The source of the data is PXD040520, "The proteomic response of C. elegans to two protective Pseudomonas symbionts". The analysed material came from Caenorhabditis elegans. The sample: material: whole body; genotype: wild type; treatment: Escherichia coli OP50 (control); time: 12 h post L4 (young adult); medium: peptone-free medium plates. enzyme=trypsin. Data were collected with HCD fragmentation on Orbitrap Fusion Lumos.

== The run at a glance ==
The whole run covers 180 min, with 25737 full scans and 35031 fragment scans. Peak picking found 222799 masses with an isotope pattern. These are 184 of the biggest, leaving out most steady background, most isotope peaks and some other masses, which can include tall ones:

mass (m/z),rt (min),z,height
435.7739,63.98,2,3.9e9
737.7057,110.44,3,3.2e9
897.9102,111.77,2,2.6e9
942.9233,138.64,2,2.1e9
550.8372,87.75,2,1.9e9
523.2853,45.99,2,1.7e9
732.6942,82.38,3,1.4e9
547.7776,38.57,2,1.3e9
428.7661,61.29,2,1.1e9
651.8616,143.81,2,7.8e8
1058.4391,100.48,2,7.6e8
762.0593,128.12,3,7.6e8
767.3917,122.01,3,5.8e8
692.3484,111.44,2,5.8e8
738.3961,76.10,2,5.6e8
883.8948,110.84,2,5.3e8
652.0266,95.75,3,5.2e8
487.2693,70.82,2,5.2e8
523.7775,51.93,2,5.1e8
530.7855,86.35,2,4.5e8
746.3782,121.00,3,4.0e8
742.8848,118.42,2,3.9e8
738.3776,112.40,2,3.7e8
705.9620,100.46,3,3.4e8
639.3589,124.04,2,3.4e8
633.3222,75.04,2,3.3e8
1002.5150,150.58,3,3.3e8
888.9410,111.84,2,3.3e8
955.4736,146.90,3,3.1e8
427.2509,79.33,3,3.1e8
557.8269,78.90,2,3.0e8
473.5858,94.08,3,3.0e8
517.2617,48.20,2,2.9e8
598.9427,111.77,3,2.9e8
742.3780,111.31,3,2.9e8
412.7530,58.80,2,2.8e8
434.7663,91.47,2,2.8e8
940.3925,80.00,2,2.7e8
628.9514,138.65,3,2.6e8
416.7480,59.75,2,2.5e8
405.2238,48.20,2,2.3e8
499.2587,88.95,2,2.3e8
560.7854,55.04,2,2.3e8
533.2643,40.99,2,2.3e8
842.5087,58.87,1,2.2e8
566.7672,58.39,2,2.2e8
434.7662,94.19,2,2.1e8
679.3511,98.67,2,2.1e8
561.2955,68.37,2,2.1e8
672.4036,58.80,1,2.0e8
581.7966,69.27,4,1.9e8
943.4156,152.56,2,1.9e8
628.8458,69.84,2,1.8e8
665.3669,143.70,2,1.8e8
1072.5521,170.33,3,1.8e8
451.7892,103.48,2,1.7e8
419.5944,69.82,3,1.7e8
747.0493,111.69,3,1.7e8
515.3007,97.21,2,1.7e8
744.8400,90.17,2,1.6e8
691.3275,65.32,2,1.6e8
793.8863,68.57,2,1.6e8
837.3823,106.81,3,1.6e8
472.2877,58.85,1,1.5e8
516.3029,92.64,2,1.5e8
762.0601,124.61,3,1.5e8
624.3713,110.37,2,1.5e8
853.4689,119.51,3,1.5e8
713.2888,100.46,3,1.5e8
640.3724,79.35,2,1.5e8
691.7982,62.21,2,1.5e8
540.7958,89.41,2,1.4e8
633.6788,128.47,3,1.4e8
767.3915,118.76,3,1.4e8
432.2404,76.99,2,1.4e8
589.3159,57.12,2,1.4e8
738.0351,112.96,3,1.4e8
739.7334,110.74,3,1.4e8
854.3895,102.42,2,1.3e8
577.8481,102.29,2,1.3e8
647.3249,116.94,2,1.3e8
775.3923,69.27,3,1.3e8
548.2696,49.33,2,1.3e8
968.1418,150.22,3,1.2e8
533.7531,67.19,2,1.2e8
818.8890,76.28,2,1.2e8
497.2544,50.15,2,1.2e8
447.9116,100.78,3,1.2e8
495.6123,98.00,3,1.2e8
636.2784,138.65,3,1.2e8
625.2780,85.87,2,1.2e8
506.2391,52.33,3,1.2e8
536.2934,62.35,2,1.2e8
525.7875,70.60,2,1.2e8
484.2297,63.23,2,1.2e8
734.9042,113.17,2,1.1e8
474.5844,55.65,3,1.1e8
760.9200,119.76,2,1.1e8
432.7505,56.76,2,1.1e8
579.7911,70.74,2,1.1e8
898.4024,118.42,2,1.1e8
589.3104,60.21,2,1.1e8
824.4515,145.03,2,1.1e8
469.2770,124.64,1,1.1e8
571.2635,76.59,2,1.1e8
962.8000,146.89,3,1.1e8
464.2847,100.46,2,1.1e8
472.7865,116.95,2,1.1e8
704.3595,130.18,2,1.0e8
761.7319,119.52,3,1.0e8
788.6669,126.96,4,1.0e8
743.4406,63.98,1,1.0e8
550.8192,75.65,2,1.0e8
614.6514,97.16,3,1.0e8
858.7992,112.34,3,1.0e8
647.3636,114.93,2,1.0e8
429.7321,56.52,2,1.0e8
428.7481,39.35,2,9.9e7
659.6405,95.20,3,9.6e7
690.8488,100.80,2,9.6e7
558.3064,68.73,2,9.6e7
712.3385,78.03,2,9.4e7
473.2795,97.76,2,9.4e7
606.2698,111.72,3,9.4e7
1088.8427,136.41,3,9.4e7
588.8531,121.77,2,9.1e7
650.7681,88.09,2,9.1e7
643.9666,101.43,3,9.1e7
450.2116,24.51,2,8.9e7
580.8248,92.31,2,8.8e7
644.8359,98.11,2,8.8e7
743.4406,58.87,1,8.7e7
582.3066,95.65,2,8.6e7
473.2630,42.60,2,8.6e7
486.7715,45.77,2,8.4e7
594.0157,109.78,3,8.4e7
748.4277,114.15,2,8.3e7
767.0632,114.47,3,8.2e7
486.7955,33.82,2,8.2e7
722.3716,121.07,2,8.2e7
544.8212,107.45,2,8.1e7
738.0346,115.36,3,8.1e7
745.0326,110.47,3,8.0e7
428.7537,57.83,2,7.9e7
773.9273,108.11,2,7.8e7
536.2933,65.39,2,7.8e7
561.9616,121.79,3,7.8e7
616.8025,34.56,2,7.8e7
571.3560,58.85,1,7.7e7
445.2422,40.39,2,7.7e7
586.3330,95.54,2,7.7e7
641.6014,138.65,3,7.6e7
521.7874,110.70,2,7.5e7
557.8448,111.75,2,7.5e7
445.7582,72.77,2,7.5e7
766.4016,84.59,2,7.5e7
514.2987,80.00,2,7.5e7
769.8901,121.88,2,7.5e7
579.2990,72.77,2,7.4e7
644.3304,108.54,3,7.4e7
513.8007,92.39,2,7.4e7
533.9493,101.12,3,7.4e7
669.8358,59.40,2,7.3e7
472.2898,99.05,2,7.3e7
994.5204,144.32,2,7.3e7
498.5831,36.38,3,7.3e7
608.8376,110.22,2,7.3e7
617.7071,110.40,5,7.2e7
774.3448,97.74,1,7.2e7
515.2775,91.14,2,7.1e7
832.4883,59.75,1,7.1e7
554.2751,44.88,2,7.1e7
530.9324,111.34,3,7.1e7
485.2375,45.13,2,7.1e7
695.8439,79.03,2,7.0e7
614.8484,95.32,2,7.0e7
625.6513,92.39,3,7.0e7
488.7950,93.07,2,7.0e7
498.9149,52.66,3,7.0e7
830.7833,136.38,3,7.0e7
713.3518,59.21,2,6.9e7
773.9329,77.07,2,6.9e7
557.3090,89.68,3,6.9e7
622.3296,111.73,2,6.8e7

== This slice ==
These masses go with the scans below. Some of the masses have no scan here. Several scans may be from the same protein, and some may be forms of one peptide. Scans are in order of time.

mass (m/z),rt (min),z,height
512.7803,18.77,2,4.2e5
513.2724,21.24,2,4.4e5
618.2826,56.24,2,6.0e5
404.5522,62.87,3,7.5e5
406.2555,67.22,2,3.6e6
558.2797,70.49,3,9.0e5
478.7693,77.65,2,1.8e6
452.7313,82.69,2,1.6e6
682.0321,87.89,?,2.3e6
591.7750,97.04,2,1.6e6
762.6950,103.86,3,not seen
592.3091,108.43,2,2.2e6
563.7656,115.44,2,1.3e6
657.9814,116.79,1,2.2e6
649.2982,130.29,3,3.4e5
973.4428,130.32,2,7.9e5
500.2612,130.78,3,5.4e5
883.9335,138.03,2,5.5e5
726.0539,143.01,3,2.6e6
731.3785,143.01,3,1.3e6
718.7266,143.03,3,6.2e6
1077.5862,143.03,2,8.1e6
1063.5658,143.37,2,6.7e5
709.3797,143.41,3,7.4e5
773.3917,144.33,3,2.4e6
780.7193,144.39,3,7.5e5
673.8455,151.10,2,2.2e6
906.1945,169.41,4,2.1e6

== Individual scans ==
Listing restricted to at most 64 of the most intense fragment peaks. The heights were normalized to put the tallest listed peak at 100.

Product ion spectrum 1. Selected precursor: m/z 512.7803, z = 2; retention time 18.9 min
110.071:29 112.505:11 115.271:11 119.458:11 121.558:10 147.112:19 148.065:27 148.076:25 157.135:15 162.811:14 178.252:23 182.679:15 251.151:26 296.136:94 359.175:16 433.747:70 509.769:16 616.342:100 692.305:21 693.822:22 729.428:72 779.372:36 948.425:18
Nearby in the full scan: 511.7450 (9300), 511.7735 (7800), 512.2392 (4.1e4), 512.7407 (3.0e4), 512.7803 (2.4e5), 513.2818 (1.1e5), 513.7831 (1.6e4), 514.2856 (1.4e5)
Ranked matches:
1) TGHLAANNVK: almost certain, 99%
Protein: Large ribosomal subunit protein eL22 (rpl-22, P52819)
Annotation:
110.071 29 immonium H
112.505 11 none
115.271 11 none
119.458 11 none
121.558 10 none
147.112 19 y1
148.065 27 none
148.076 25 none
157.135 15 none
162.811 14 none
178.252 23 none
182.679 15 none
251.151 26 internal HL
296.136 94 b3
359.175 16 none
433.747 70 y8^2
509.769 16 none
616.342 100 y6
692.305 21 none
693.822 22 none
729.428 72 y7
779.372 36 b8
948.425 18 none

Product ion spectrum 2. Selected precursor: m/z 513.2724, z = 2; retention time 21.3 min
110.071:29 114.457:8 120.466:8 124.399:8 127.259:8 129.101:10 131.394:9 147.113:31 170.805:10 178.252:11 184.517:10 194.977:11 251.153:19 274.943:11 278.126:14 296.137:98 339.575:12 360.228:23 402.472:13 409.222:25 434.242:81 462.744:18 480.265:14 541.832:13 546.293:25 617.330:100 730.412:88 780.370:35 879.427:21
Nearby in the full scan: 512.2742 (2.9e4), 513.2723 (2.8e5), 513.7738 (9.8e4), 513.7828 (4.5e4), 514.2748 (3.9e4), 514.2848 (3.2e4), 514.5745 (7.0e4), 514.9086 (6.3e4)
Compared with scan 1, the neutral mass is about 0.98 Da heavier. Shared peaks include scan 1's b3 and y1. Shifted by that mass, divided by the ion's charge: that scan's b8 to 780.370, y6 to 617.330, y7 to 730.412, y8^2 to 434.242.
Ranked matches:
1) TGHLAAN(deam)NVK: more likely than not, 80%
2) TGHLAANN(deam)VK: less likely, 20%
Protein: Large ribosomal subunit protein eL22 (rpl-22, P52819)
Annotation (top candidate):
110.071 29 immonium H
114.457 8 none
120.466 8 none
124.399 8 none
127.259 8 none
129.101 10 y1-18
131.394 9 none
147.113 31 y1
170.805 10 none
178.252 11 none
184.517 10 none
194.977 11 none
251.153 19 internal HL
274.943 11 none
278.126 14 b3-18
296.137 98 b3
339.575 12 none
360.228 23 y3
402.472 13 none
409.222 25 b4
434.242 81 y8^2
462.744 18 y9^2
480.265 14 b5
541.832 13 none
546.293 25 y5
617.330 100 y6
730.412 88 y7
780.370 35 b8
879.427 21 b9

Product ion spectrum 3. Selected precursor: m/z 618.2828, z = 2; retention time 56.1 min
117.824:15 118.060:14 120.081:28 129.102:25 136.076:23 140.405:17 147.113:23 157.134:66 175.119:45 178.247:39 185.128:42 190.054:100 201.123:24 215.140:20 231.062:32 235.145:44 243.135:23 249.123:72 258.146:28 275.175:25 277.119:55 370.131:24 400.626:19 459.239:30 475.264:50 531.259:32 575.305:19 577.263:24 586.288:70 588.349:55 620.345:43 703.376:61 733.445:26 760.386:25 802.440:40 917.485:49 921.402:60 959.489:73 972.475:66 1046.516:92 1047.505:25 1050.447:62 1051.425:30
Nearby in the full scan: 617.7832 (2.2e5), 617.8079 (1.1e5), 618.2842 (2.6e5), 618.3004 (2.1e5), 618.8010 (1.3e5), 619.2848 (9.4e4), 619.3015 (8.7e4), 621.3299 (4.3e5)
Ranked matches:
1) (ac)-M(ox)EDVDLGKDR: almost certain, 99%
Protein: Aminopeptidase-like protein AC3.5 (AC3.5, Q17405)
Annotation:
117.824 15 none
118.060 14 none
120.081 28 none
129.102 25 none
136.076 23 none
140.405 17 none
147.113 23 none
157.134 66 none
175.119 45 y1
178.247 39 none
185.128 42 none
190.054 100 b1
201.123 24 none
215.140 20 none
231.062 32 none
235.145 44 none
243.135 23 none
249.123 72 none
258.146 28 none
275.175 25 none
277.119 55 none
370.131 24 none
400.626 19 none
459.239 30 y8^2
475.264 50 y4
531.259 32 none
575.305 19 none
577.263 24 none
586.288 70 p-64^2
588.349 55 y5
620.345 43 none
703.376 61 y6
733.445 26 none
760.386 25 none
802.440 40 y7
917.485 49 none
921.402 60 none
959.489 73 none
972.475 66 none
1046.516 92 y9
1047.505 25 none
1050.447 62 none
1051.425 30 none

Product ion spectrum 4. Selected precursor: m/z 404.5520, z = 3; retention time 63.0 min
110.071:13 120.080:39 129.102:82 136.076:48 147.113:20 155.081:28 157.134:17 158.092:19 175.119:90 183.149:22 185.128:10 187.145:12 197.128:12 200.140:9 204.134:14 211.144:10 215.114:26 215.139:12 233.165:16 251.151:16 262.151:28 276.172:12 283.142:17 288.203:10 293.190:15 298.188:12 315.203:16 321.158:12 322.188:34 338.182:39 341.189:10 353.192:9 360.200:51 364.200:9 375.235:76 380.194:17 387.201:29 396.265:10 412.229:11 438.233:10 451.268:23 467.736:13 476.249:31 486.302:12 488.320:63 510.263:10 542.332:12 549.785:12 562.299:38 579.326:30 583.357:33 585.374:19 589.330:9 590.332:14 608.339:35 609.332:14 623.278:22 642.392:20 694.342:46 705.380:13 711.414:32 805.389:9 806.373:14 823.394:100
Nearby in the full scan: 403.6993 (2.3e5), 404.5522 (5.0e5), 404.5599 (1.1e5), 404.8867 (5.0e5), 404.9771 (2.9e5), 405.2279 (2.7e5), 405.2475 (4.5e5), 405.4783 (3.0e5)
Ranked matches:
1) LFKEDQIYR: almost certain, 99%
Protein: Glucose-6-phosphate 1-dehydrogenase (gspd-1, Q27464)
Annotation:
110.071 13 none
120.080 39 immonium F
129.102 82 none
136.076 48 immonium Y
147.113 20 none
155.081 28 none
157.134 17 none
158.092 19 y1-17
175.119 90 y1
183.149 22 none
185.128 10 none
187.145 12 none
197.128 12 none
200.140 9 none
204.134 14 none
211.144 10 none
215.114 26 none
215.139 12 none
233.165 16 a2
251.151 16 none
262.151 28 none
276.172 12 none
283.142 17 none
288.203 10 none
293.190 15 none
298.188 12 none
315.203 16 none
321.158 12 y2-17
322.188 34 none
338.182 39 y2
341.189 10 none
353.192 9 none
360.200 51 none
364.200 9 none
375.235 76 none
380.194 17 none
387.201 29 none
396.265 10 none
412.229 11 none
438.233 10 none
451.268 23 y3
467.736 13 y7-17^2
476.249 31 y7^2
486.302 12 none
488.320 63 none
510.263 10 b8-18^2
542.332 12 none
549.785 12 y8^2
562.299 38 y4-17
579.326 30 y4
583.357 33 none
585.374 19 none
589.330 9 none
590.332 14 none
608.339 35 none
609.332 14 none
623.278 22 none
642.392 20 none
694.342 46 none
705.380 13 none
711.414 32 none
805.389 9 y6-18
806.373 14 y6-17
823.394 100 y6

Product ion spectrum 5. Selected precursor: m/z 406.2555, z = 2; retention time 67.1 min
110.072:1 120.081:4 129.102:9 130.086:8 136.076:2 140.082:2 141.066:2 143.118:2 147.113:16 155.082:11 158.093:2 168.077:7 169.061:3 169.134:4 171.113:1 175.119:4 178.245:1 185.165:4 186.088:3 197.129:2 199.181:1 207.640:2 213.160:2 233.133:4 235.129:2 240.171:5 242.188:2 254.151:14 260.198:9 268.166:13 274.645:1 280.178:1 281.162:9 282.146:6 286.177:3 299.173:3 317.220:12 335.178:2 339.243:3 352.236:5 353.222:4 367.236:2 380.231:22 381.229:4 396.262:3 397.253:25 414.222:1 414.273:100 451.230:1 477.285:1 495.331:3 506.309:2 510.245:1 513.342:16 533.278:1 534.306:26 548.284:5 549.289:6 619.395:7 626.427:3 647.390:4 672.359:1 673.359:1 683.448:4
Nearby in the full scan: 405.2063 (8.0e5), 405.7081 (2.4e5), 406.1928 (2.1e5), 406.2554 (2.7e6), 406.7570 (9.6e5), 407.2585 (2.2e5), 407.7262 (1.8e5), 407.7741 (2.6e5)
Ranked matches:
1) QGIVPGIK: almost certain, 99%
Protein: Fructose-bisphosphate aldolase 2 (aldo-2, P46563)
Annotation:
110.072 1 none
120.081 4 none
129.102 9 y1-18
130.086 8 y1-17
136.076 2 none
140.082 2 none
141.066 2 none
143.118 2 internal GI-28
147.113 16 y1
155.082 11 internal PG
158.093 2 a2
168.077 7 b2-18
169.061 3 b2-17
169.134 4 internal VP-28
171.113 1 internal GI
175.119 4 none
178.245 1 none
185.165 4 internal IV-28
186.088 3 b2
197.129 2 internal VP
199.181 1 none
207.640 2 y4^2
213.160 2 internal IV
233.133 4 none
235.129 2 none
240.171 5 none
242.188 2 y2-18
254.151 14 internal VPG
260.198 9 y2
268.166 13 internal PGI
274.645 1 none
280.178 1 none
281.162 9 b3-18
282.146 6 b3-17
286.177 3 none
299.173 3 b3
317.220 12 y3
335.178 2 none
339.243 3 none
352.236 5 none
353.222 4 none
367.236 2 internal GIVP
380.231 22 b4-18
381.229 4 none
396.262 3 y4-18
397.253 25 p-18^2
414.222 1 none
414.273 100 y4
451.230 1 none
477.285 1 b5-18
495.331 3 none
506.309 2 none
510.245 1 none
513.342 16 y5
533.278 1 none
534.306 26 b6-18
548.284 5 none
549.289 6 none
619.395 7 none
626.427 3 y6
647.390 4 b7-18
672.359 1 none
673.359 1 none
683.448 4 y7

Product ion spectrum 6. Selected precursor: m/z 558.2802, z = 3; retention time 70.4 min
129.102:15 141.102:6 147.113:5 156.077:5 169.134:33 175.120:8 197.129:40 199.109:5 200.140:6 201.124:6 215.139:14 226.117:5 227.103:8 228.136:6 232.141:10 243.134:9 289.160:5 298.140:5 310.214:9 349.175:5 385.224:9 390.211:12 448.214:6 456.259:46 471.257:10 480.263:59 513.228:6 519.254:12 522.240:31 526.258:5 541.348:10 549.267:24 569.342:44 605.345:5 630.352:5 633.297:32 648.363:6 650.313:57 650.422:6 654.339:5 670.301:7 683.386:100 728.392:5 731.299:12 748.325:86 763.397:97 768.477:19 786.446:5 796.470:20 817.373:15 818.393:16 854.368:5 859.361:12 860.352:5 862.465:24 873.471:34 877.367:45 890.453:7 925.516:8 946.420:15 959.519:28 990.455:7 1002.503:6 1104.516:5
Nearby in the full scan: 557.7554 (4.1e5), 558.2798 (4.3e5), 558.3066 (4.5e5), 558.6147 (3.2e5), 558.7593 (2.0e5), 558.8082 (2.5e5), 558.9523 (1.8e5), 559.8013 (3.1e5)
Ranked matches:
1) RLDAINLEN(deam)NETNR: highly likely, 95%
Protein: Fructose-bisphosphate aldolase 2 (aldo-2, P46563)
Annotation:
129.102 15 none
141.102 6 none
147.113 5 none
156.077 5 none
169.134 33 none
175.120 8 y1
197.129 40 none
199.109 5 none
200.140 6 none
201.124 6 none
215.139 14 none
226.117 5 none
227.103 8 none
228.136 6 none
232.141 10 none
243.134 9 none
289.160 5 y2
298.140 5 none
310.214 9 none
349.175 5 none
385.224 9 b3
390.211 12 y3
448.214 6 none
456.259 46 b4
471.257 10 none
480.263 59 none
513.228 6 none
519.254 12 y4
522.240 31 none
526.258 5 none
541.348 10 a5
549.267 24 none
569.342 44 b5
605.345 5 none
630.352 5 none
633.297 32 y5
648.363 6 none
650.313 57 none
650.422 6 none
654.339 5 none
670.301 7 none
683.386 100 b6
728.392 5 none
731.299 12 y6-17
748.325 86 y6
763.397 97 none
768.477 19 a7
786.446 5 none
796.470 20 b7
817.373 15 none
818.393 16 none
854.368 5 none
859.361 12 y7-18
860.352 5 none
862.465 24 none
873.471 34 none
877.367 45 y7
890.453 7 none
925.516 8 b8
946.420 15 none
959.519 28 none
990.455 7 y8
1002.503 6 none
1104.516 5 none

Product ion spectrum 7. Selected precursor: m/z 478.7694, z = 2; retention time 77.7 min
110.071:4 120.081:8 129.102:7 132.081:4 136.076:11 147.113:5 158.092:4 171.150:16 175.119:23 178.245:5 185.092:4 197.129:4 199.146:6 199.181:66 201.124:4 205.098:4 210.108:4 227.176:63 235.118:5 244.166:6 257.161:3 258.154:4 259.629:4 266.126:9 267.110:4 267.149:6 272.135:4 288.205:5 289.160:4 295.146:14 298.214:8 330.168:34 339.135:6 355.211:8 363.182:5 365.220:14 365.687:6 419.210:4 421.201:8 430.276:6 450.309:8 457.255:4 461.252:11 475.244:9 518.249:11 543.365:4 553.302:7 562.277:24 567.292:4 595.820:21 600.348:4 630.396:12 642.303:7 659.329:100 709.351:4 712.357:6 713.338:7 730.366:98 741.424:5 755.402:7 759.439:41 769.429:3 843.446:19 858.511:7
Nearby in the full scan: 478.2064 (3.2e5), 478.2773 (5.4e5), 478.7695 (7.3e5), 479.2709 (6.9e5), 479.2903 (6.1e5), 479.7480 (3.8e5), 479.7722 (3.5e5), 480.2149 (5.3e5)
Ranked matches:
1) ILAPSWNR: almost certain, 99%
Protein: Glucose-6-phosphate 1-dehydrogenase (gspd-1, Q27464)
Annotation:
110.071 4 none
120.081 8 none
129.102 7 none
132.081 4 none
136.076 11 none
147.113 5 none
158.092 4 y1-17
171.150 16 none
175.119 23 y1
178.245 5 none
185.092 4 internal PS
197.129 4 none
199.146 6 none
199.181 66 a2
201.124 4 none
205.098 4 none
210.108 4 none
227.176 63 b2
235.118 5 none
244.166 6 none
257.161 3 none
258.154 4 none
259.629 4 none
266.126 9 none
267.110 4 none
267.149 6 none
272.135 4 y2-17
288.205 5 none
289.160 4 y2
295.146 14 none
298.214 8 b3
330.168 34 y5^2
339.135 6 none
355.211 8 none
363.182 5 none
365.220 14 none
365.687 6 y6^2
419.210 4 none
421.201 8 none
430.276 6 none
450.309 8 none
457.255 4 none
461.252 11 none
475.244 9 y3
518.249 11 none
543.365 4 none
553.302 7 none
562.277 24 y4
567.292 4 none
595.820 21 none
600.348 4 none
630.396 12 none
642.303 7 y5-17
659.329 100 y5
709.351 4 none
712.357 6 y6-18
713.338 7 y6-17
730.366 98 y6
741.424 5 none
755.402 7 none
759.439 41 none
769.429 3 none
843.446 19 y7
858.511 7 none

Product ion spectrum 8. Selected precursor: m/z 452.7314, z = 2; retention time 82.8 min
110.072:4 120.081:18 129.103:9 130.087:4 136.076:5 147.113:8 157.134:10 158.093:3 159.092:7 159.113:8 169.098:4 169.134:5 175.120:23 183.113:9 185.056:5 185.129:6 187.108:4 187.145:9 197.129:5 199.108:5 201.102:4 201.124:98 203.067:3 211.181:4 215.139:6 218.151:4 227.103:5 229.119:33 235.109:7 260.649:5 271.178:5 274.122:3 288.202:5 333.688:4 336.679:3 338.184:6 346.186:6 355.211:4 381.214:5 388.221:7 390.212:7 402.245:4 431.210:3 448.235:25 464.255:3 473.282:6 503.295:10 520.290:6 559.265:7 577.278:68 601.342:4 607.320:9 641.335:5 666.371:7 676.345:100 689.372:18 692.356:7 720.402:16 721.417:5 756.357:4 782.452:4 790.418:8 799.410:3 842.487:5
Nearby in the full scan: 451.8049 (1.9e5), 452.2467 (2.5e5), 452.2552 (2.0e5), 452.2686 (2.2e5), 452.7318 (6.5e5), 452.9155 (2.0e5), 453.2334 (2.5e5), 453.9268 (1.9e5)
Ranked matches:
1) DLVEC(cam)LR: almost certain, 98%
Protein: Glucose-6-phosphate 1-dehydrogenase (gspd-1, Q27464)
Annotation:
110.072 4 none
120.081 18 none
129.103 9 none
130.087 4 none
136.076 5 none
147.113 8 none
157.134 10 none
158.093 3 y1-17
159.092 7 none
159.113 8 none
169.098 4 none
169.134 5 none
175.120 23 y1
183.113 9 none
185.056 5 none
185.129 6 none
187.108 4 none
187.145 9 none
197.129 5 none
199.108 5 none
201.102 4 none
201.124 98 a2
203.067 3 none
211.181 4 none
215.139 6 none
218.151 4 none
227.103 5 none
229.119 33 b2
235.109 7 none
260.649 5 none
271.178 5 y2-17
274.122 3 internal C(cam)L
288.202 5 y2
333.688 4 none
336.679 3 none
338.184 6 none
346.186 6 none
355.211 4 none
381.214 5 none
388.221 7 none
390.212 7 none
402.245 4 none
431.210 3 y3-17
448.235 25 y3
464.255 3 none
473.282 6 none
503.295 10 none
520.290 6 none
559.265 7 y4-18
577.278 68 y4
601.342 4 none
607.320 9 none
641.335 5 none
666.371 7 none
676.345 100 y5
689.372 18 none
692.356 7 none
720.402 16 none
721.417 5 none
756.357 4 none
782.452 4 none
790.418 8 none
799.410 3 none
842.487 5 none

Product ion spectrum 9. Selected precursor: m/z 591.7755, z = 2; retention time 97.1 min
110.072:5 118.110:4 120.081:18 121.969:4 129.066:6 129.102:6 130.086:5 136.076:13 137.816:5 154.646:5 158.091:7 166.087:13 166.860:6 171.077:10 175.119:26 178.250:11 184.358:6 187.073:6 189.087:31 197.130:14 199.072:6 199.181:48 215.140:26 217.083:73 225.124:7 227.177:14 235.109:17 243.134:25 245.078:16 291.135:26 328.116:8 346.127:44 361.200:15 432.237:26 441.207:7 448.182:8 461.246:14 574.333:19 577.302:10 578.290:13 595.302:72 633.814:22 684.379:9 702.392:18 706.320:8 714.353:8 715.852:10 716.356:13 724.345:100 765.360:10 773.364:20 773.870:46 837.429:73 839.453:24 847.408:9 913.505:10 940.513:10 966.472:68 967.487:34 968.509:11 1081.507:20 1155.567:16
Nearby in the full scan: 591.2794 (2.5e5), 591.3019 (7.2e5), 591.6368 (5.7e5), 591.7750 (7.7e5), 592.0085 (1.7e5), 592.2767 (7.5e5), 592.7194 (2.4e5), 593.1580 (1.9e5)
Ranked matches:
1) TDELEYAWR: almost certain, 99%
Protein: Glucose-6-phosphate 1-dehydrogenase (gspd-1, Q27464)
Annotation:
110.072 5 none
118.110 4 none
120.081 18 none
121.969 4 none
129.066 6 none
129.102 6 none
130.086 5 none
136.076 13 immonium Y
137.816 5 none
154.646 5 none
158.091 7 y1-17
166.087 13 none
166.860 6 none
171.077 10 none
175.119 26 y1
178.250 11 none
184.358 6 none
187.073 6 none
189.087 31 a2
197.130 14 none
199.072 6 b2-18
199.181 48 none
215.140 26 internal EL-28
217.083 73 b2
225.124 7 internal EL-18
227.177 14 none
235.109 17 internal YA
243.134 25 internal EL
245.078 16 internal DE
291.135 26 none
328.116 8 b3-18
346.127 44 b3
361.200 15 y2
432.237 26 y3
441.207 7 none
448.182 8 none
461.246 14 none
574.333 19 none
577.302 10 none
578.290 13 none
595.302 72 y4
633.814 22 none
684.379 9 none
702.392 18 none
706.320 8 none
714.353 8 none
715.852 10 none
716.356 13 none
724.345 100 y5
765.360 10 none
773.364 20 none
773.870 46 none
837.429 73 y6
839.453 24 none
847.408 9 none
913.505 10 none
940.513 10 none
966.472 68 y7
967.487 34 none
968.509 11 none
1081.507 20 y8
1155.567 16 none
Probably mixed in: LIDFQGMQHQIGQTR (3+), giving b2 227.177, y4 461.246, y5 574.333, y6 702.392, y7 839.453, y10 1155.567

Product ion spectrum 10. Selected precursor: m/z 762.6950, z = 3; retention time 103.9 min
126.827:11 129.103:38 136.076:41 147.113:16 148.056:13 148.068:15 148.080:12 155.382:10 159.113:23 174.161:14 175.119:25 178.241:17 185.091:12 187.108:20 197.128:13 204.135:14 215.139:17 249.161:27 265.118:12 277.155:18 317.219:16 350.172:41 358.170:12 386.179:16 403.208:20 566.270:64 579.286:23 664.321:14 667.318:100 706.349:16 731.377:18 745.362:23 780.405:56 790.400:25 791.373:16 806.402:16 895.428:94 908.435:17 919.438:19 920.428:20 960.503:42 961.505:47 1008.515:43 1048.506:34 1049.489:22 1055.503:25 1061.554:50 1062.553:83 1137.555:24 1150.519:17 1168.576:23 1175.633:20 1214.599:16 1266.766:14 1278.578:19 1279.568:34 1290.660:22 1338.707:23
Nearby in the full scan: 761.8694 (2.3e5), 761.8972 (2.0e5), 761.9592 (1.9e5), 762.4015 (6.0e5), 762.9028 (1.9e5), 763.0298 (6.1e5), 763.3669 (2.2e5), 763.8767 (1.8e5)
Ranked matches:
1) KPGM(ox)GFGVEETELDLTYNNR: almost certain, 99%
Protein: Glucose-6-phosphate 1-dehydrogenase (gspd-1, Q27464)
Annotation:
126.827 11 none
129.103 38 none
136.076 41 immonium Y
147.113 16 none
148.056 13 none
148.068 15 none
148.080 12 none
155.382 10 none
159.113 23 none
174.161 14 none
175.119 25 y1
178.241 17 none
185.091 12 none
187.108 20 none
197.128 13 none
204.135 14 none
215.139 17 none
249.161 27 none
265.118 12 none
277.155 18 none
317.219 16 none
350.172 41 none
358.170 12 none
386.179 16 y3-17
403.208 20 y3
566.270 64 y4
579.286 23 none
664.321 14 none
667.318 100 y5
706.349 16 none
731.377 18 none
745.362 23 none
780.405 56 y6
790.400 25 b8
791.373 16 none
806.402 16 none
895.428 94 y7
908.435 17 none
919.438 19 b9
920.428 20 y16-17^2
960.503 42 none
961.505 47 none
1008.515 43 y8
1048.506 34 none
1049.489 22 none
1055.503 25 none
1061.554 50 none
1062.553 83 none
1137.555 24 y9
1150.519 17 none
1168.576 23 none
1175.633 20 none
1214.599 16 none
1266.766 14 none
1278.578 19 b12
1279.568 34 none
1290.660 22 none
1338.707 23 none
Probably mixed in: SVYLTGQTDEILGK (2+), giving y1 147.113, b2 187.108, y2 204.135, y3 317.219, b3 350.172, y9 960.503, y10 1061.554

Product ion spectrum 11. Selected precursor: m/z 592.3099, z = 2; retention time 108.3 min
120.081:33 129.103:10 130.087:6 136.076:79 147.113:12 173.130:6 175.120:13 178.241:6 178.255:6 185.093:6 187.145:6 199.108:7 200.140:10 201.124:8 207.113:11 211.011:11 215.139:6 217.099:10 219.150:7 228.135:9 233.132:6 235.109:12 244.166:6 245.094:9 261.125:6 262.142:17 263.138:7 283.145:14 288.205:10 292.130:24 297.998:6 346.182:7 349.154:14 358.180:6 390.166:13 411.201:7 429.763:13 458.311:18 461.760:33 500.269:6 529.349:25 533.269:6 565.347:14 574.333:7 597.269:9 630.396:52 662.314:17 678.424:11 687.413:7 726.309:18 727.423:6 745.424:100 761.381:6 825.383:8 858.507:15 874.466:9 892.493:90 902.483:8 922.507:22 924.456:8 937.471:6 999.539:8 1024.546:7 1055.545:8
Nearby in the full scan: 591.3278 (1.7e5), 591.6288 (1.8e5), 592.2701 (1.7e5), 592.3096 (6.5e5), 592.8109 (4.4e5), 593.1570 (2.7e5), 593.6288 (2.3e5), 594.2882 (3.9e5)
Ranked matches:
1) AGYFDTAGIIR: almost certain, 99%
Protein: Glucose-6-phosphate 1-dehydrogenase (gspd-1, Q27464)
Annotation:
120.081 33 immonium F
129.103 10 none
130.087 6 none
136.076 79 immonium Y
147.113 12 none
173.130 6 none
175.120 13 y1
178.241 6 none
178.255 6 none
185.093 6 none
187.145 6 none
199.108 7 none
200.140 10 none
201.124 8 none
207.113 11 none
211.011 11 none
215.139 6 none
217.099 10 none
219.150 7 none
228.135 9 none
233.132 6 none
235.109 12 none
244.166 6 none
245.094 9 none
261.125 6 none
262.142 17 none
263.138 7 none
283.145 14 none
288.205 10 y2
292.130 24 b3
297.998 6 none
346.182 7 none
349.154 14 none
358.180 6 none
390.166 13 none
411.201 7 none
429.763 13 none
458.311 18 y4
461.760 33 none
500.269 6 none
529.349 25 y5
533.269 6 none
565.347 14 none
574.333 7 none
597.269 9 none
630.396 52 y6
662.314 17 none
678.424 11 none
687.413 7 none
726.309 18 b7
727.423 6 none
745.424 100 y7
761.381 6 none
825.383 8 none
858.507 15 none
874.466 9 none
892.493 90 y8
902.483 8 none
922.507 22 none
924.456 8 none
937.471 6 none
999.539 8 none
1024.546 7 none
1055.545 8 none

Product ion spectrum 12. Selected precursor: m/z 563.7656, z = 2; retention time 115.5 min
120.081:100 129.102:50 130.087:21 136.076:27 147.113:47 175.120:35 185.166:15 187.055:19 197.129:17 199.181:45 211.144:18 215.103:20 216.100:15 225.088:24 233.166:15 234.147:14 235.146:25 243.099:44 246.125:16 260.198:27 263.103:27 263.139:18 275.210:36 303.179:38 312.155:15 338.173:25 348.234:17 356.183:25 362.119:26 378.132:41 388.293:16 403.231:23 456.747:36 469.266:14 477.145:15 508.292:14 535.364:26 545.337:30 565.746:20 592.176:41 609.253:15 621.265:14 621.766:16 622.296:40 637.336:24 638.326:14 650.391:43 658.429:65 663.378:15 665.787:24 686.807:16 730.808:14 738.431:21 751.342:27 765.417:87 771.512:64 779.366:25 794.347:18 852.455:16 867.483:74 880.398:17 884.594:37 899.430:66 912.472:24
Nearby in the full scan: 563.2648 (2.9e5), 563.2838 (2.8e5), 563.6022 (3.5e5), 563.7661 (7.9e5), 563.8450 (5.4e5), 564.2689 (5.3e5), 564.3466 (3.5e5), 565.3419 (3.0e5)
Ranked matches:
1) C(pyrocam)AFDDFIKK: more likely than not, 75%
Protein: Glucose-6-phosphate 1-dehydrogenase (gspd-1, Q27464), if the peptide is right
Annotation:
120.081 100 immonium F
129.102 50 y1-18
130.087 21 y1-17
136.076 27 none
147.113 47 y1
175.120 35 none
185.166 15 none
187.055 19 a2
197.129 17 none
199.181 45 none
211.144 18 none
215.103 20 none
216.100 15 none
225.088 24 none
233.166 15 none
234.147 14 none
235.146 25 none
243.099 44 none
246.125 16 none
260.198 27 none
263.103 27 none
263.139 18 none
275.210 36 y2
303.179 38 none
312.155 15 none
338.173 25 none
348.234 17 none
356.183 25 none
362.119 26 b3
378.132 41 internal FDD
388.293 16 y3
403.231 23 none
456.747 36 y7^2
469.266 14 none
477.145 15 b4
508.292 14 none
535.364 26 y4
545.337 30 none
565.746 20 none
592.176 41 b5
609.253 15 none
621.265 14 none
621.766 16 none
622.296 40 none
637.336 24 none
638.326 14 none
650.391 43 y5
658.429 65 none
663.378 15 none
665.787 24 none
686.807 16 none
730.808 14 none
738.431 21 none
751.342 27 none
765.417 87 y6
771.512 64 none
779.366 25 none
794.347 18 none
852.455 16 none
867.483 74 none
880.398 17 none
884.594 37 none
899.430 66 none
912.472 24 none

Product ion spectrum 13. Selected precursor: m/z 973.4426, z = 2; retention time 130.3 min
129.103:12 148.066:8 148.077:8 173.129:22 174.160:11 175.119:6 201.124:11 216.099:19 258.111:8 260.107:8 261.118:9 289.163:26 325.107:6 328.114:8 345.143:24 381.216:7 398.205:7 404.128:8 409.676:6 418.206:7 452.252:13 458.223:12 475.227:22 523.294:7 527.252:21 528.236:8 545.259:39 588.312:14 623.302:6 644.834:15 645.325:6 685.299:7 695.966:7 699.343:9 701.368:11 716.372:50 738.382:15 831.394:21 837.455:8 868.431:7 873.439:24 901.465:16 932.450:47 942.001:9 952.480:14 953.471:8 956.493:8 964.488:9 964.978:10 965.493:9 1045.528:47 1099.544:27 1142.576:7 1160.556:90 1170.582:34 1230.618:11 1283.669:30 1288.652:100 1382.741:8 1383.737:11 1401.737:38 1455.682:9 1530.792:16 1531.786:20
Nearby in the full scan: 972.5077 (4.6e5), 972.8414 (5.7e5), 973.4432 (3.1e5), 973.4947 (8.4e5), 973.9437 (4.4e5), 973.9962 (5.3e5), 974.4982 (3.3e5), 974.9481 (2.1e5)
Ranked matches:
1) GADC(cam)C(cam)VLAFDVTNAASFK: almost certain, 99%
Protein: Ras-related protein Rab-7a (rab-7, Q23146)
Annotation:
129.103 12 y1-18
148.066 8 none
148.077 8 none
173.129 22 none
174.160 11 none
175.119 6 none
201.124 11 none
216.099 19 a3
258.111 8 none
260.107 8 none
261.118 9 none
289.163 26 none
325.107 6 none
328.114 8 none
345.143 24 none
381.216 7 y3
398.205 7 none
404.128 8 b4
409.676 6 none
418.206 7 none
452.252 13 y4
458.223 12 none
475.227 22 none
523.294 7 y5
527.252 21 none
528.236 8 none
545.259 39 none
588.312 14 none
623.302 6 none
644.834 15 none
645.325 6 none
685.299 7 none
695.966 7 none
699.343 9 none
701.368 11 none
716.372 50 none
738.382 15 y7
831.394 21 none
837.455 8 y8
868.431 7 none
873.439 24 none
901.465 16 none
932.450 47 none
942.001 9 none
952.480 14 y9
953.471 8 none
956.493 8 none
964.488 9 none
964.978 10 none
965.493 9 none
1045.528 47 none
1099.544 27 y10
1142.576 7 none
1160.556 90 none
1170.582 34 y11
1230.618 11 none
1283.669 30 y12
1288.652 100 none
1382.741 8 y13
1383.737 11 y13 isotope
1401.737 38 none
1455.682 9 none
1530.792 16 none
1531.786 20 none
Probably mixed in: SLSQEIKDLTDQLGEGGR (2+), giving y1 175.119, b2 201.124, y3 289.163, y4 418.206, y5 475.227, b5 545.259, y6 588.312, y7 716.372, b8 901.465, y9 932.450, y10 1045.528, y11 1160.556, y12 1288.652, y13 1401.737, y14 1530.792

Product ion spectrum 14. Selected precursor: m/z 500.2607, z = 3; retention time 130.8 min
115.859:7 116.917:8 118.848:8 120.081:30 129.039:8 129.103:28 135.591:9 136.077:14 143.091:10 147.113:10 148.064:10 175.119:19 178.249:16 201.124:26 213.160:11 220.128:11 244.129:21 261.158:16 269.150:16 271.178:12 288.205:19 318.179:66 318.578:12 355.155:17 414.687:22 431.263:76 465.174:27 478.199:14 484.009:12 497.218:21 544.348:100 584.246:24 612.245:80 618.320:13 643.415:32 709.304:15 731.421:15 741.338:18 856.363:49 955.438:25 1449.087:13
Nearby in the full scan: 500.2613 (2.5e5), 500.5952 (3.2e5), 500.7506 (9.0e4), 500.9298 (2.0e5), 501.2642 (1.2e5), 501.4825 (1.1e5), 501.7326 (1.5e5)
Ranked matches:
1) DPDHFPFVLLGNK: almost certain, 99%
Protein: Ras-related protein Rab-7a (rab-7, Q23146)
Annotation:
115.859 7 none
116.917 8 none
118.848 8 none
120.081 30 immonium F
129.039 8 none
129.103 28 y1-18
135.591 9 none
136.077 14 none
143.091 10 none
147.113 10 y1
148.064 10 none
175.119 19 none
178.249 16 none
201.124 26 none
213.160 11 internal VL
220.128 11 none
244.129 21 y2-17
261.158 16 y2
269.150 16 none
271.178 12 none
288.205 19 none
318.179 66 y3
318.578 12 none
355.155 17 b6^2
414.687 22 none
431.263 76 y4
465.174 27 b4
478.199 14 none
484.009 12 none
497.218 21 internal PDHF
544.348 100 y5
584.246 24 a5
612.245 80 b5
618.320 13 none
643.415 32 y6
709.304 15 b6
731.421 15 none
741.338 18 internal PDHFPF
856.363 49 b7
955.438 25 b8
1449.087 13 none

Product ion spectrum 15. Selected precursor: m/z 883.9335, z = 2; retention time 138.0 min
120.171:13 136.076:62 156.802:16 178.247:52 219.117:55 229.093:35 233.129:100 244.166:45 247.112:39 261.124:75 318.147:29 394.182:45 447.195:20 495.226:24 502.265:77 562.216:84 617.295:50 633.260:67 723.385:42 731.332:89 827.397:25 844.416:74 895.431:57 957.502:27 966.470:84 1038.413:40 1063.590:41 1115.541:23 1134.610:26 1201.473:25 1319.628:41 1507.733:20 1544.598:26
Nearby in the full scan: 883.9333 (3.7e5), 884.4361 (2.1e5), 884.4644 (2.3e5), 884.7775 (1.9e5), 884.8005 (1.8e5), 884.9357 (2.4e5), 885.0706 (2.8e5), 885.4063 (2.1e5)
Ranked matches:
1) (+26)-YAGEDAAGAAAESLFVAK: about even, 40%
Protein: Fructose-bisphosphate aldolase 2 (aldo-2, P46563), if the peptide is right
Annotation:
120.171 13 none
136.076 62 immonium Y
156.802 16 none
178.247 52 none
219.117 55 none
229.093 35 none
233.129 100 a2
244.166 45 none
247.112 39 none
261.124 75 b2
318.147 29 b3
394.182 45 none
447.195 20 b4
495.226 24 none
502.265 77 none
562.216 84 b5
617.295 50 none
633.260 67 b6
723.385 42 none
731.332 89 none
827.397 25 none
844.416 74 none
895.431 57 none
957.502 27 none
966.470 84 none
1038.413 40 none
1063.590 41 y11
1115.541 23 none
1134.610 26 y12
1201.473 25 none
1319.628 41 none
1507.733 20 none
1544.598 26 none

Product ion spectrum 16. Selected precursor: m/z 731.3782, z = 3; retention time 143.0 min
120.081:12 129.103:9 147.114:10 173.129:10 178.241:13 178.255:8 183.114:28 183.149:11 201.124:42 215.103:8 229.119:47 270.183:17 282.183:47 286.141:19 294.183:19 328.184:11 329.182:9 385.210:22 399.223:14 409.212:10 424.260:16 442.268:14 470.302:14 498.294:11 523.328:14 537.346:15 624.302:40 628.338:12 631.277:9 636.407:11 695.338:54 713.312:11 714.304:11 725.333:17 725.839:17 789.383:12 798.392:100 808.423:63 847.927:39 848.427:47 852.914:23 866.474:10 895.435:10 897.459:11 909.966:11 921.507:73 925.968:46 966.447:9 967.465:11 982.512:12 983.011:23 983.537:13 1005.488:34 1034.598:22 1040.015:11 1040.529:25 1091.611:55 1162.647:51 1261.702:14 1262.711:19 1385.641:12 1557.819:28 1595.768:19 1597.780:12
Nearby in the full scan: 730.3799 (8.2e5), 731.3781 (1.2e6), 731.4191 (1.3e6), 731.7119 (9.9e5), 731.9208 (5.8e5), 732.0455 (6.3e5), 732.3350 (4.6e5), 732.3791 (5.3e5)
Ranked matches:
1) LDLGVVPLAGTIGEGTTQGLDK and a potassium ion in place of a proton (+37.956 Da), position not fixed by the fragments: about even, 40%
Protein: Fructose-bisphosphate aldolase 2 (aldo-2, P46563), if the peptide is right
Annotation:
120.081 12 none
129.103 9 y1-18
147.114 10 y1
173.129 10 none
178.241 13 none
178.255 8 none
183.114 28 none
183.149 11 none
201.124 42 a2
215.103 8 none
229.119 47 b2
270.183 17 internal LGV
282.183 47 internal PLA
286.141 19 internal DLG
294.183 19 none
328.184 11 none
329.182 9 internal GTIG
385.210 22 internal DLGV
399.223 14 b4
409.212 10 none
424.260 16 none
442.268 14 none
470.302 14 a5
498.294 11 b5
523.328 14 none
537.346 15 none
624.302 40 none
628.338 12 none
631.277 9 none
636.407 11 none
695.338 54 none
713.312 11 none
714.304 11 none
725.333 17 none
725.839 17 none
789.383 12 y16-18^2
798.392 100 y16^2
808.423 63 none
847.927 39 y17^2
848.427 47 y17^2 isotope
852.914 23 none
866.474 10 none
895.435 10 none
897.459 11 y18^2
909.966 11 none
921.507 73 none
925.968 46 y19^2
966.447 9 none
967.465 11 none
982.512 12 y20^2
983.011 23 y20^2 isotope
983.537 13 none
1005.488 34 none
1034.598 22 none
1040.015 11 y21^2
1040.529 25 none
1091.611 55 none
1162.647 51 none
1261.702 14 none
1262.711 19 none
1385.641 12 y14
1557.819 28 none
1595.768 19 y16
1597.780 12 none

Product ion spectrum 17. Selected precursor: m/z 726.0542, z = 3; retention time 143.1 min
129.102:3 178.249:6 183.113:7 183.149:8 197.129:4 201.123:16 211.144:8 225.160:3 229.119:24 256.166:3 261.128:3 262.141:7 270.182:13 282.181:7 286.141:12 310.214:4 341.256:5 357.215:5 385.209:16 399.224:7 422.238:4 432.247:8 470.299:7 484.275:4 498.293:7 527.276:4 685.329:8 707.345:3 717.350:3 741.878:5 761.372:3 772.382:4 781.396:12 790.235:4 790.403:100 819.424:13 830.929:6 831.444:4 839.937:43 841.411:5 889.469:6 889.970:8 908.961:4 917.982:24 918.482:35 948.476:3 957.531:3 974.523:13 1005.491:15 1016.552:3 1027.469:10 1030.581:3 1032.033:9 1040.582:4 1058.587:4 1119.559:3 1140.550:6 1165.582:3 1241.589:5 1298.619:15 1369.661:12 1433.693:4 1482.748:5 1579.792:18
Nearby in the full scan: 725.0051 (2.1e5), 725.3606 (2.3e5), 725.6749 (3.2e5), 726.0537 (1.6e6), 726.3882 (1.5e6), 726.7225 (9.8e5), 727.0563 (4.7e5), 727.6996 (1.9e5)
Ranked matches:
1) LDLGVVPLAGTIGEGTTQGLDK with a sodium ion in place of a proton (+21.982 Da) (unlocalised): highly likely, 90%
Protein: Fructose-bisphosphate aldolase 2 (aldo-2, P46563)
Annotation:
129.102 3 y1-18
178.249 6 none
183.113 7 none
183.149 8 internal PL-28
197.129 4 internal VP
201.123 16 a2
211.144 8 internal PL
225.160 3 none
229.119 24 b2
256.166 3 internal GVV
261.128 3 none
262.141 7 y2
270.182 13 internal LGV
282.181 7 internal PLA
286.141 12 internal DLG
310.214 4 internal VPL
341.256 5 none
357.215 5 y3-18
385.209 16 internal DLGV
399.224 7 b4
422.238 4 none
432.247 8 y4
470.299 7 a5
484.275 4 none
498.293 7 b5
527.276 4 none
685.329 8 y14^2
707.345 3 none
717.350 3 none
741.878 5 y15^2
761.372 3 none
772.382 4 none
781.396 12 y16-18^2
790.235 4 none
790.403 100 y16^2
819.424 13 y8
830.929 6 y17-18^2
831.444 4 none
839.937 43 y17^2
841.411 5 none
889.469 6 y18^2
889.970 8 y18^2 isotope
908.961 4 none
917.982 24 y19^2
918.482 35 y19^2 isotope
948.476 3 none
957.531 3 none
974.523 13 y20^2
1005.491 15 none
1016.552 3 none
1027.469 10 y10
1030.581 3 none
1032.033 9 y21^2
1040.582 4 none
1058.587 4 none
1119.559 3 none
1140.550 6 y11
1165.582 3 none
1241.589 5 y12
1298.619 15 y13
1369.661 12 y14
1433.693 4 none
1482.748 5 y15
1579.792 18 y16

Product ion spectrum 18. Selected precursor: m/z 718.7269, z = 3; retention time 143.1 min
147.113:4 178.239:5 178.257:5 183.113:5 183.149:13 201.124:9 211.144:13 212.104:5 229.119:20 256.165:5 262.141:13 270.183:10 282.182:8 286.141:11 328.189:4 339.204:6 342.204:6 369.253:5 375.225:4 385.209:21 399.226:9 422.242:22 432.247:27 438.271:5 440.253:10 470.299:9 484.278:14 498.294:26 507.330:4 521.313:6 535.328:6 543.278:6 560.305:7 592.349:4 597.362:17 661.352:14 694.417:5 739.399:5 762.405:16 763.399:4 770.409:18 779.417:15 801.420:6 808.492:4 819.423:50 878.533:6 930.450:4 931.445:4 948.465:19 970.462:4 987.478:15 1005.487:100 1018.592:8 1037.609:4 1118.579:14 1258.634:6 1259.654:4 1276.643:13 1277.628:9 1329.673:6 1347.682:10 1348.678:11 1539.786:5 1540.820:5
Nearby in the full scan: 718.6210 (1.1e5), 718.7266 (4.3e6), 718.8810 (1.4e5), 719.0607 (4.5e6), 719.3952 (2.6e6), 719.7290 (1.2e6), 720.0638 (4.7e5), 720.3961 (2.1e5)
Relative to scan 17, the neutral mass is about 21.98 Da lighter. The peaks in common include that scan's b2, b4, b5, y2, y4 and y8. Shifted by that mass, divided by the ion's charge: that scan's y10 to 1005.487, y11 to 1118.579, y13 to 1276.643, y14 to 1347.682, y16^2 to 779.417.
Ranked matches:
1) LDLGVVPLAGTIGEGTTQGLDK: almost certain, 99%
Protein: Fructose-bisphosphate aldolase 2 (aldo-2, P46563)
Annotation:
147.113 4 y1
178.239 5 none
178.257 5 none
183.113 5 none
183.149 13 internal PL-28
201.124 9 a2
211.144 13 internal PL
212.104 5 none
229.119 20 b2
256.165 5 internal GVV
262.141 13 y2
270.183 10 internal LGV
282.182 8 internal PLA
286.141 11 internal DLG
328.189 4 none
339.204 6 internal PLAG
342.204 6 b3
369.253 5 internal LGVV
375.225 4 y3
385.209 21 internal DLGV
399.226 9 b4
422.242 22 none
432.247 27 y4
438.271 5 none
440.253 10 internal PLAGT
470.299 9 a5
484.278 14 none
498.294 26 b5
507.330 4 none
521.313 6 none
535.328 6 none
543.278 6 y5-17
560.305 7 y5
592.349 4 none
597.362 17 b6
661.352 14 y6
694.417 5 b7
739.399 5 none
762.405 16 y7
763.399 4 none
770.409 18 y16-18^2
779.417 15 y16^2
801.420 6 y8-18
808.492 4 none
819.423 50 y8
878.533 6 b9
930.450 4 y9-18
931.445 4 y9-17
948.465 19 y9
970.462 4 none
987.478 15 y10-18
1005.487 100 y10
1018.592 8 b11-18
1037.609 4 none
1118.579 14 y11
1258.634 6 y13-18
1259.654 4 none
1276.643 13 y13
1277.628 9 none
1329.673 6 y14-18
1347.682 10 y14
1348.678 11 y14 isotope
1539.786 5 none
1540.820 5 none

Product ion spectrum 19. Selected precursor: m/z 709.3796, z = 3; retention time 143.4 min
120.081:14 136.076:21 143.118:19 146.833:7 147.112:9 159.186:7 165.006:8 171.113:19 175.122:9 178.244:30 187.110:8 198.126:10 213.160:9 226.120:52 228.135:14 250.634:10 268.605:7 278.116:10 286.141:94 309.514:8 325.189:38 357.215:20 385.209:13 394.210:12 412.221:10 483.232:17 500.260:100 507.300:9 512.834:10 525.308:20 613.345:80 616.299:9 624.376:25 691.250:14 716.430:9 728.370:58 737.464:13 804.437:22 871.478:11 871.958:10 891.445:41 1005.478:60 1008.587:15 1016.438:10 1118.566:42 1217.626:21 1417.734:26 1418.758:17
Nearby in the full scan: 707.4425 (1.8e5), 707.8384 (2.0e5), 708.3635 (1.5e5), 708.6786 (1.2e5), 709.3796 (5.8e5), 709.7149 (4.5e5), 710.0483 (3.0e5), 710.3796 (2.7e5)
Ranked matches:
1) GLDVPQVSLVINYDLPNNR: almost certain, 99%
Protein: RNA helicase (eif-4a3, Q9BL61)
Annotation:
120.081 14 none
136.076 21 immonium Y
143.118 19 a2
146.833 7 none
147.112 9 none
159.186 7 none
165.006 8 none
171.113 19 b2
175.122 9 y1
178.244 30 none
187.110 8 internal VS
198.126 10 internal PQ-28
213.160 9 internal LV
226.120 52 internal PQ
228.135 14 internal QV
250.634 10 y4^2
268.605 7 none
278.116 10 internal NY
286.141 94 b3
309.514 8 none
325.189 38 internal VPQ
357.215 20 a4
385.209 13 b4
394.210 12 none
412.221 10 internal PQVS
483.232 17 y4-17
500.260 100 y4
507.300 9 none
512.834 10 none
525.308 20 internal PQVSL
613.345 80 y5
616.299 9 none
624.376 25 internal PQVSLV
691.250 14 none
716.430 9 none
728.370 58 y6
737.464 13 none
804.437 22 none
871.478 11 y15^2
871.958 10 none
891.445 41 y7
1005.478 60 y8
1008.587 15 b10
1016.438 10 none
1118.566 42 y9
1217.626 21 y10
1417.734 26 y12
1418.758 17 none

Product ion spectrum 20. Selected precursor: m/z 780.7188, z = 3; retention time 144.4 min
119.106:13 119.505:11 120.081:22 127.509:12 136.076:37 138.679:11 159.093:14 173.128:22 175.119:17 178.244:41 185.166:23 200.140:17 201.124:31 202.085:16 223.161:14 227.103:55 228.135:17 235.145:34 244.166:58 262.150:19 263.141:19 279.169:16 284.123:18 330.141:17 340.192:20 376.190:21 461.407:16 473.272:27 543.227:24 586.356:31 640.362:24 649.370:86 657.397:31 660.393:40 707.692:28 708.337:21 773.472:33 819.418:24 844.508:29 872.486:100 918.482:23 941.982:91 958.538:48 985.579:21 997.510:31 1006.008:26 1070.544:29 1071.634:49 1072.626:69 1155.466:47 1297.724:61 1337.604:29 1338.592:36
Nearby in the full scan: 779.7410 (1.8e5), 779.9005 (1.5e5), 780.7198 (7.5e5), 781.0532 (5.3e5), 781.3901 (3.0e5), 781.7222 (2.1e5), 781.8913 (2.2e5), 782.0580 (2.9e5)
Ranked matches:
1) SNQQGENLFDLSLSQALGTAPK plus a sodium ion in place of a proton (+21.982 Da), site not determined: about even, 40%
Protein: Coatomer subunit beta (copb-1, Q9TYL9), if the peptide is right
Annotation:
119.106 13 none
119.505 11 none
120.081 22 immonium F
127.509 12 none
136.076 37 none
138.679 11 none
159.093 14 none
173.128 22 none
175.119 17 none
178.244 41 none
185.166 23 none
200.140 17 none
201.124 31 none
202.085 16 b2
223.161 14 none
227.103 55 none
228.135 17 y5-18^2
235.145 34 none
244.166 58 y2
262.150 19 none
263.141 19 none
279.169 16 none
284.123 18 none
330.141 17 b3
340.192 20 none
376.190 21 internal LFD
461.407 16 none
473.272 27 y5
543.227 24 none
586.356 31 y6
640.362 24 y7-17
649.370 86 none
657.397 31 y7
660.393 40 none
707.692 28 none
708.337 21 none
773.472 33 none
819.418 24 none
844.508 29 none
872.486 100 y9
918.482 23 none
941.982 91 y18^2
958.538 48 none
985.579 21 y10
997.510 31 none
1006.008 26 y19^2
1070.544 29 none
1071.634 49 none
1072.626 69 none
1155.466 47 b10
1297.724 61 none
1337.604 29 none
1338.592 36 none

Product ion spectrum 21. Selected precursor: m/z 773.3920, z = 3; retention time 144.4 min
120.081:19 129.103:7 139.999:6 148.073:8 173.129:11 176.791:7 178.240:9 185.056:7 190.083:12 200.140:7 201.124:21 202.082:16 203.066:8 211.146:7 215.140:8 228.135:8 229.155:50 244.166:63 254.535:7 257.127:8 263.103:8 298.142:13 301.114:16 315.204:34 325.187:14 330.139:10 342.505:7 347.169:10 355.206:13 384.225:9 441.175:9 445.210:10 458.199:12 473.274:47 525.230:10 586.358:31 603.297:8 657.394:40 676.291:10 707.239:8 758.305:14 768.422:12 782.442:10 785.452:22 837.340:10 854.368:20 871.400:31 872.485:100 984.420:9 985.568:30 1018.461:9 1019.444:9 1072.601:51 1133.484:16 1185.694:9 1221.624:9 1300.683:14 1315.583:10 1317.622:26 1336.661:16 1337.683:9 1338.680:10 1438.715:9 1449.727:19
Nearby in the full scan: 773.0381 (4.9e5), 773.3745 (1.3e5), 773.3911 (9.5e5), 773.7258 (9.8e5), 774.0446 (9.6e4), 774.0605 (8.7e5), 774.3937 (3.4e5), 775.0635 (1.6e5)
Ranked matches:
1) SNQQGENLFDLSLSQALGTAPK: almost certain, 99%
Protein: Coatomer subunit beta (copb-1, Q9TYL9)
Annotation:
120.081 19 immonium F
129.103 7 y1-18
139.999 6 none
148.073 8 none
173.129 11 internal LS-28
176.791 7 none
178.240 9 none
185.056 7 b2-17
190.083 12 none
200.140 7 none
201.124 21 internal LS
202.082 16 b2
203.066 8 none
211.146 7 none
215.140 8 none
228.135 8 y5-18^2
229.155 50 none
244.166 63 y2
254.535 7 none
257.127 8 internal QQ
263.103 8 internal FD
298.142 13 none
301.114 16 internal GEN
315.204 34 y3
325.187 14 none
330.139 10 b3
342.505 7 none
347.169 10 none
355.206 13 none
384.225 9 y8-18^2
441.175 9 b4-17
445.210 10 none
458.199 12 b4
473.274 47 y5
525.230 10 none
586.358 31 y6
603.297 8 none
657.394 40 y7
676.291 10 none
707.239 8 none
758.305 14 b7
768.422 12 y8-17
782.442 10 none
785.452 22 y8
837.340 10 none
854.368 20 b8-17
871.400 31 b8
872.485 100 y9
984.420 9 none
985.568 30 y10
1018.461 9 b9
1019.444 9 none
1072.601 51 y11
1133.484 16 b10
1185.694 9 y12
1221.624 9 none
1300.683 14 none
1315.583 10 b12-18
1317.622 26 none
1336.661 16 none
1337.683 9 none
1338.680 10 none
1438.715 9 none
1449.727 19 none

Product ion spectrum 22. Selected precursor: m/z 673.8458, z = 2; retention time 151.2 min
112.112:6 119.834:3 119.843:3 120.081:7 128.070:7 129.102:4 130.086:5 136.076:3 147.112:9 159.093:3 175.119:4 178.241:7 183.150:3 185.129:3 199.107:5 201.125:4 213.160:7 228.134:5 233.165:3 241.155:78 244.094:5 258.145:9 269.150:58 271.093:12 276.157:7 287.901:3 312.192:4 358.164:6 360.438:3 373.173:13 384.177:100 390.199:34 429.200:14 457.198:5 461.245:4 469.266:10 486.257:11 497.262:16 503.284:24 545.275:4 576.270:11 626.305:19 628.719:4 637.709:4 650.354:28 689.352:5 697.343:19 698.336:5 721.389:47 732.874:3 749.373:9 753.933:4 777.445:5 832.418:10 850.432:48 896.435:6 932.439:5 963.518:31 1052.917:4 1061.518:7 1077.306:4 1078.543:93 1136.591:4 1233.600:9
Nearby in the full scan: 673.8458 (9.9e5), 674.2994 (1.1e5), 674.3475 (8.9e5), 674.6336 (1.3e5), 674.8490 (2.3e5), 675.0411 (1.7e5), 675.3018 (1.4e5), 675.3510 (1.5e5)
Ranked matches:
1) (+26)-IEDLEAFLNEK: more likely than not, 80%
Protein: Large ribosomal subunit protein eL22 (rpl-22, P52819), if the peptide is right
Annotation:
112.112 6 a1
119.834 3 none
119.843 3 none
120.081 7 immonium F
128.070 7 none
129.102 4 y1-18
130.086 5 y1-17
136.076 3 none
147.112 9 y1
159.093 3 none
175.119 4 none
178.241 7 none
183.150 3 none
185.129 3 none
199.107 5 none
201.125 4 none
213.160 7 none
228.134 5 internal LN
233.165 3 none
241.155 78 a2
244.094 5 internal NE
258.145 9 y2-18
269.150 58 b2
271.093 12 none
276.157 7 y2
287.901 3 none
312.192 4 none
358.164 6 internal EDL
360.438 3 none
373.173 13 y3-17
384.177 100 b3
390.199 34 y3
429.200 14 internal DLEA
457.198 5 none
461.245 4 none
469.266 10 a4
486.257 11 y4-17
497.262 16 b4
503.284 24 y4
545.275 4 none
576.270 11 none
626.305 19 b5
628.719 4 none
637.709 4 none
650.354 28 y5
689.352 5 none
697.343 19 b6
698.336 5 none
721.389 47 y6
732.874 3 none
749.373 9 none
753.933 4 none
777.445 5 none
832.418 10 y7-18
850.432 48 y7
896.435 6 none
932.439 5 none
963.518 31 y8
1052.917 4 none
1061.518 7 y9-17
1077.306 4 none
1078.543 93 y9
1136.591 4 none
1233.600 9 none

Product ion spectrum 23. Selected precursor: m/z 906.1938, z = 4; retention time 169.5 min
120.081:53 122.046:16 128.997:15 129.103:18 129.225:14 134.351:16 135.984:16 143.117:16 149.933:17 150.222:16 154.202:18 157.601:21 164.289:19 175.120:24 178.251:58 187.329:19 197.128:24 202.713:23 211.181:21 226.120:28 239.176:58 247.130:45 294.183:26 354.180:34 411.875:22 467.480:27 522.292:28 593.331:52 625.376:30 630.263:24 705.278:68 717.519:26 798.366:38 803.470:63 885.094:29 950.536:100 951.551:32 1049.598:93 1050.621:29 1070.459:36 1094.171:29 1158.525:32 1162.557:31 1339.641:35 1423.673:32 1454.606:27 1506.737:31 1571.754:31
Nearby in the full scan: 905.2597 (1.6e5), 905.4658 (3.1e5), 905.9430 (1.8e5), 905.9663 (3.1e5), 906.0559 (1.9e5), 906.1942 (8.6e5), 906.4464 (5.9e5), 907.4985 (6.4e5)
Ranked matches: no confident match

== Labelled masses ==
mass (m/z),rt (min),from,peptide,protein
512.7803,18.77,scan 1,TGHLAANNVK,rpl-22
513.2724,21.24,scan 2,TGHLAAN(deam)NVK (site uncertain),rpl-22
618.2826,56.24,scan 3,(ac)-M(ox)EDVDLGKDR,AC3.5
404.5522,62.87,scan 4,LFKEDQIYR,gspd-1
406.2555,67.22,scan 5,QGIVPGIK,aldo-2
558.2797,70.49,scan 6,RLDAINLEN(deam)NETNR,aldo-2
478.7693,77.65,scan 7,ILAPSWNR,gspd-1
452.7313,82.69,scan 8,DLVEC(cam)LR,gspd-1
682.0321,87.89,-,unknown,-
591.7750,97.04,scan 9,TDELEYAWR,gspd-1
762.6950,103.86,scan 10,KPGM(ox)GFGVEETELDLTYNNR,gspd-1
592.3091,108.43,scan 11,AGYFDTAGIIR,gspd-1
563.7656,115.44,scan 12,C(pyrocam)AFDDFIKK (uncertain),"gspd-1, if the peptide is right"
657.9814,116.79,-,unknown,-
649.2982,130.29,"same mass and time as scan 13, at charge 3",GADC(cam)C(cam)VLAFDVTNAASFK,rab-7
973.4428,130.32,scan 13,GADC(cam)C(cam)VLAFDVTNAASFK,rab-7
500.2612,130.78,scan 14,DPDHFPFVLLGNK,rab-7
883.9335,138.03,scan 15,(+26)-YAGEDAAGAAAESLFVAK (only a guess),"aldo-2, if the peptide is right"
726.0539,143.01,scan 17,"LDLGVVPLAGTIGEGTTQGLDK, carrying a sodium ion in place of a proton (+21.982 Da) at an undetermined site",aldo-2
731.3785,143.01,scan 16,LDLGVVPLAGTIGEGTTQGLDK + a potassium ion in place of a proton (+37.956 Da) (site open) (only a guess),"aldo-2, if the peptide is right"
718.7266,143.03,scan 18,LDLGVVPLAGTIGEGTTQGLDK,aldo-2
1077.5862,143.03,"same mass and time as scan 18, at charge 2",LDLGVVPLAGTIGEGTTQGLDK,aldo-2
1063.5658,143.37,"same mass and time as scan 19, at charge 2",GLDVPQVSLVINYDLPNNR,eif-4a3
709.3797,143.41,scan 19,GLDVPQVSLVINYDLPNNR,eif-4a3
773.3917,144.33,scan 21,SNQQGENLFDLSLSQALGTAPK,copb-1
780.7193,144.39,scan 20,SNQQGENLFDLSLSQALGTAPK + a sodium ion in place of a proton (+21.982 Da) (site open) (only a guess),"copb-1, if the peptide is right"
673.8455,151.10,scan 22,(+26)-IEDLEAFLNEK (uncertain),"rpl-22, if the peptide is right"
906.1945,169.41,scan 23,unknown,-

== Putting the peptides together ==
- Scans 4, 7, 8, 9, 10 and 11: 6 peptides of Glucose-6-phosphate 1-dehydrogenase (gspd-1, Q27464). These scans cover residues 15-21, 196-204, 226-233, 253-263, 416-435 and 463-471 of its 522 residues. Scan 12 may belong here too.
- Scans 5, 6, 17 and 18: 3 peptides of Fructose-bisphosphate aldolase 2 (aldo-2, P46563). These scans cover residues 47-60 and 104-133 of its 366 residues. Scans 15 and 16 may belong here too.
- Scans 13 and 14: 2 peptides of Ras-related protein Rab-7a (rab-7, Q23146). These scans cover residues 81-98 and 115-127 of its 209 residues.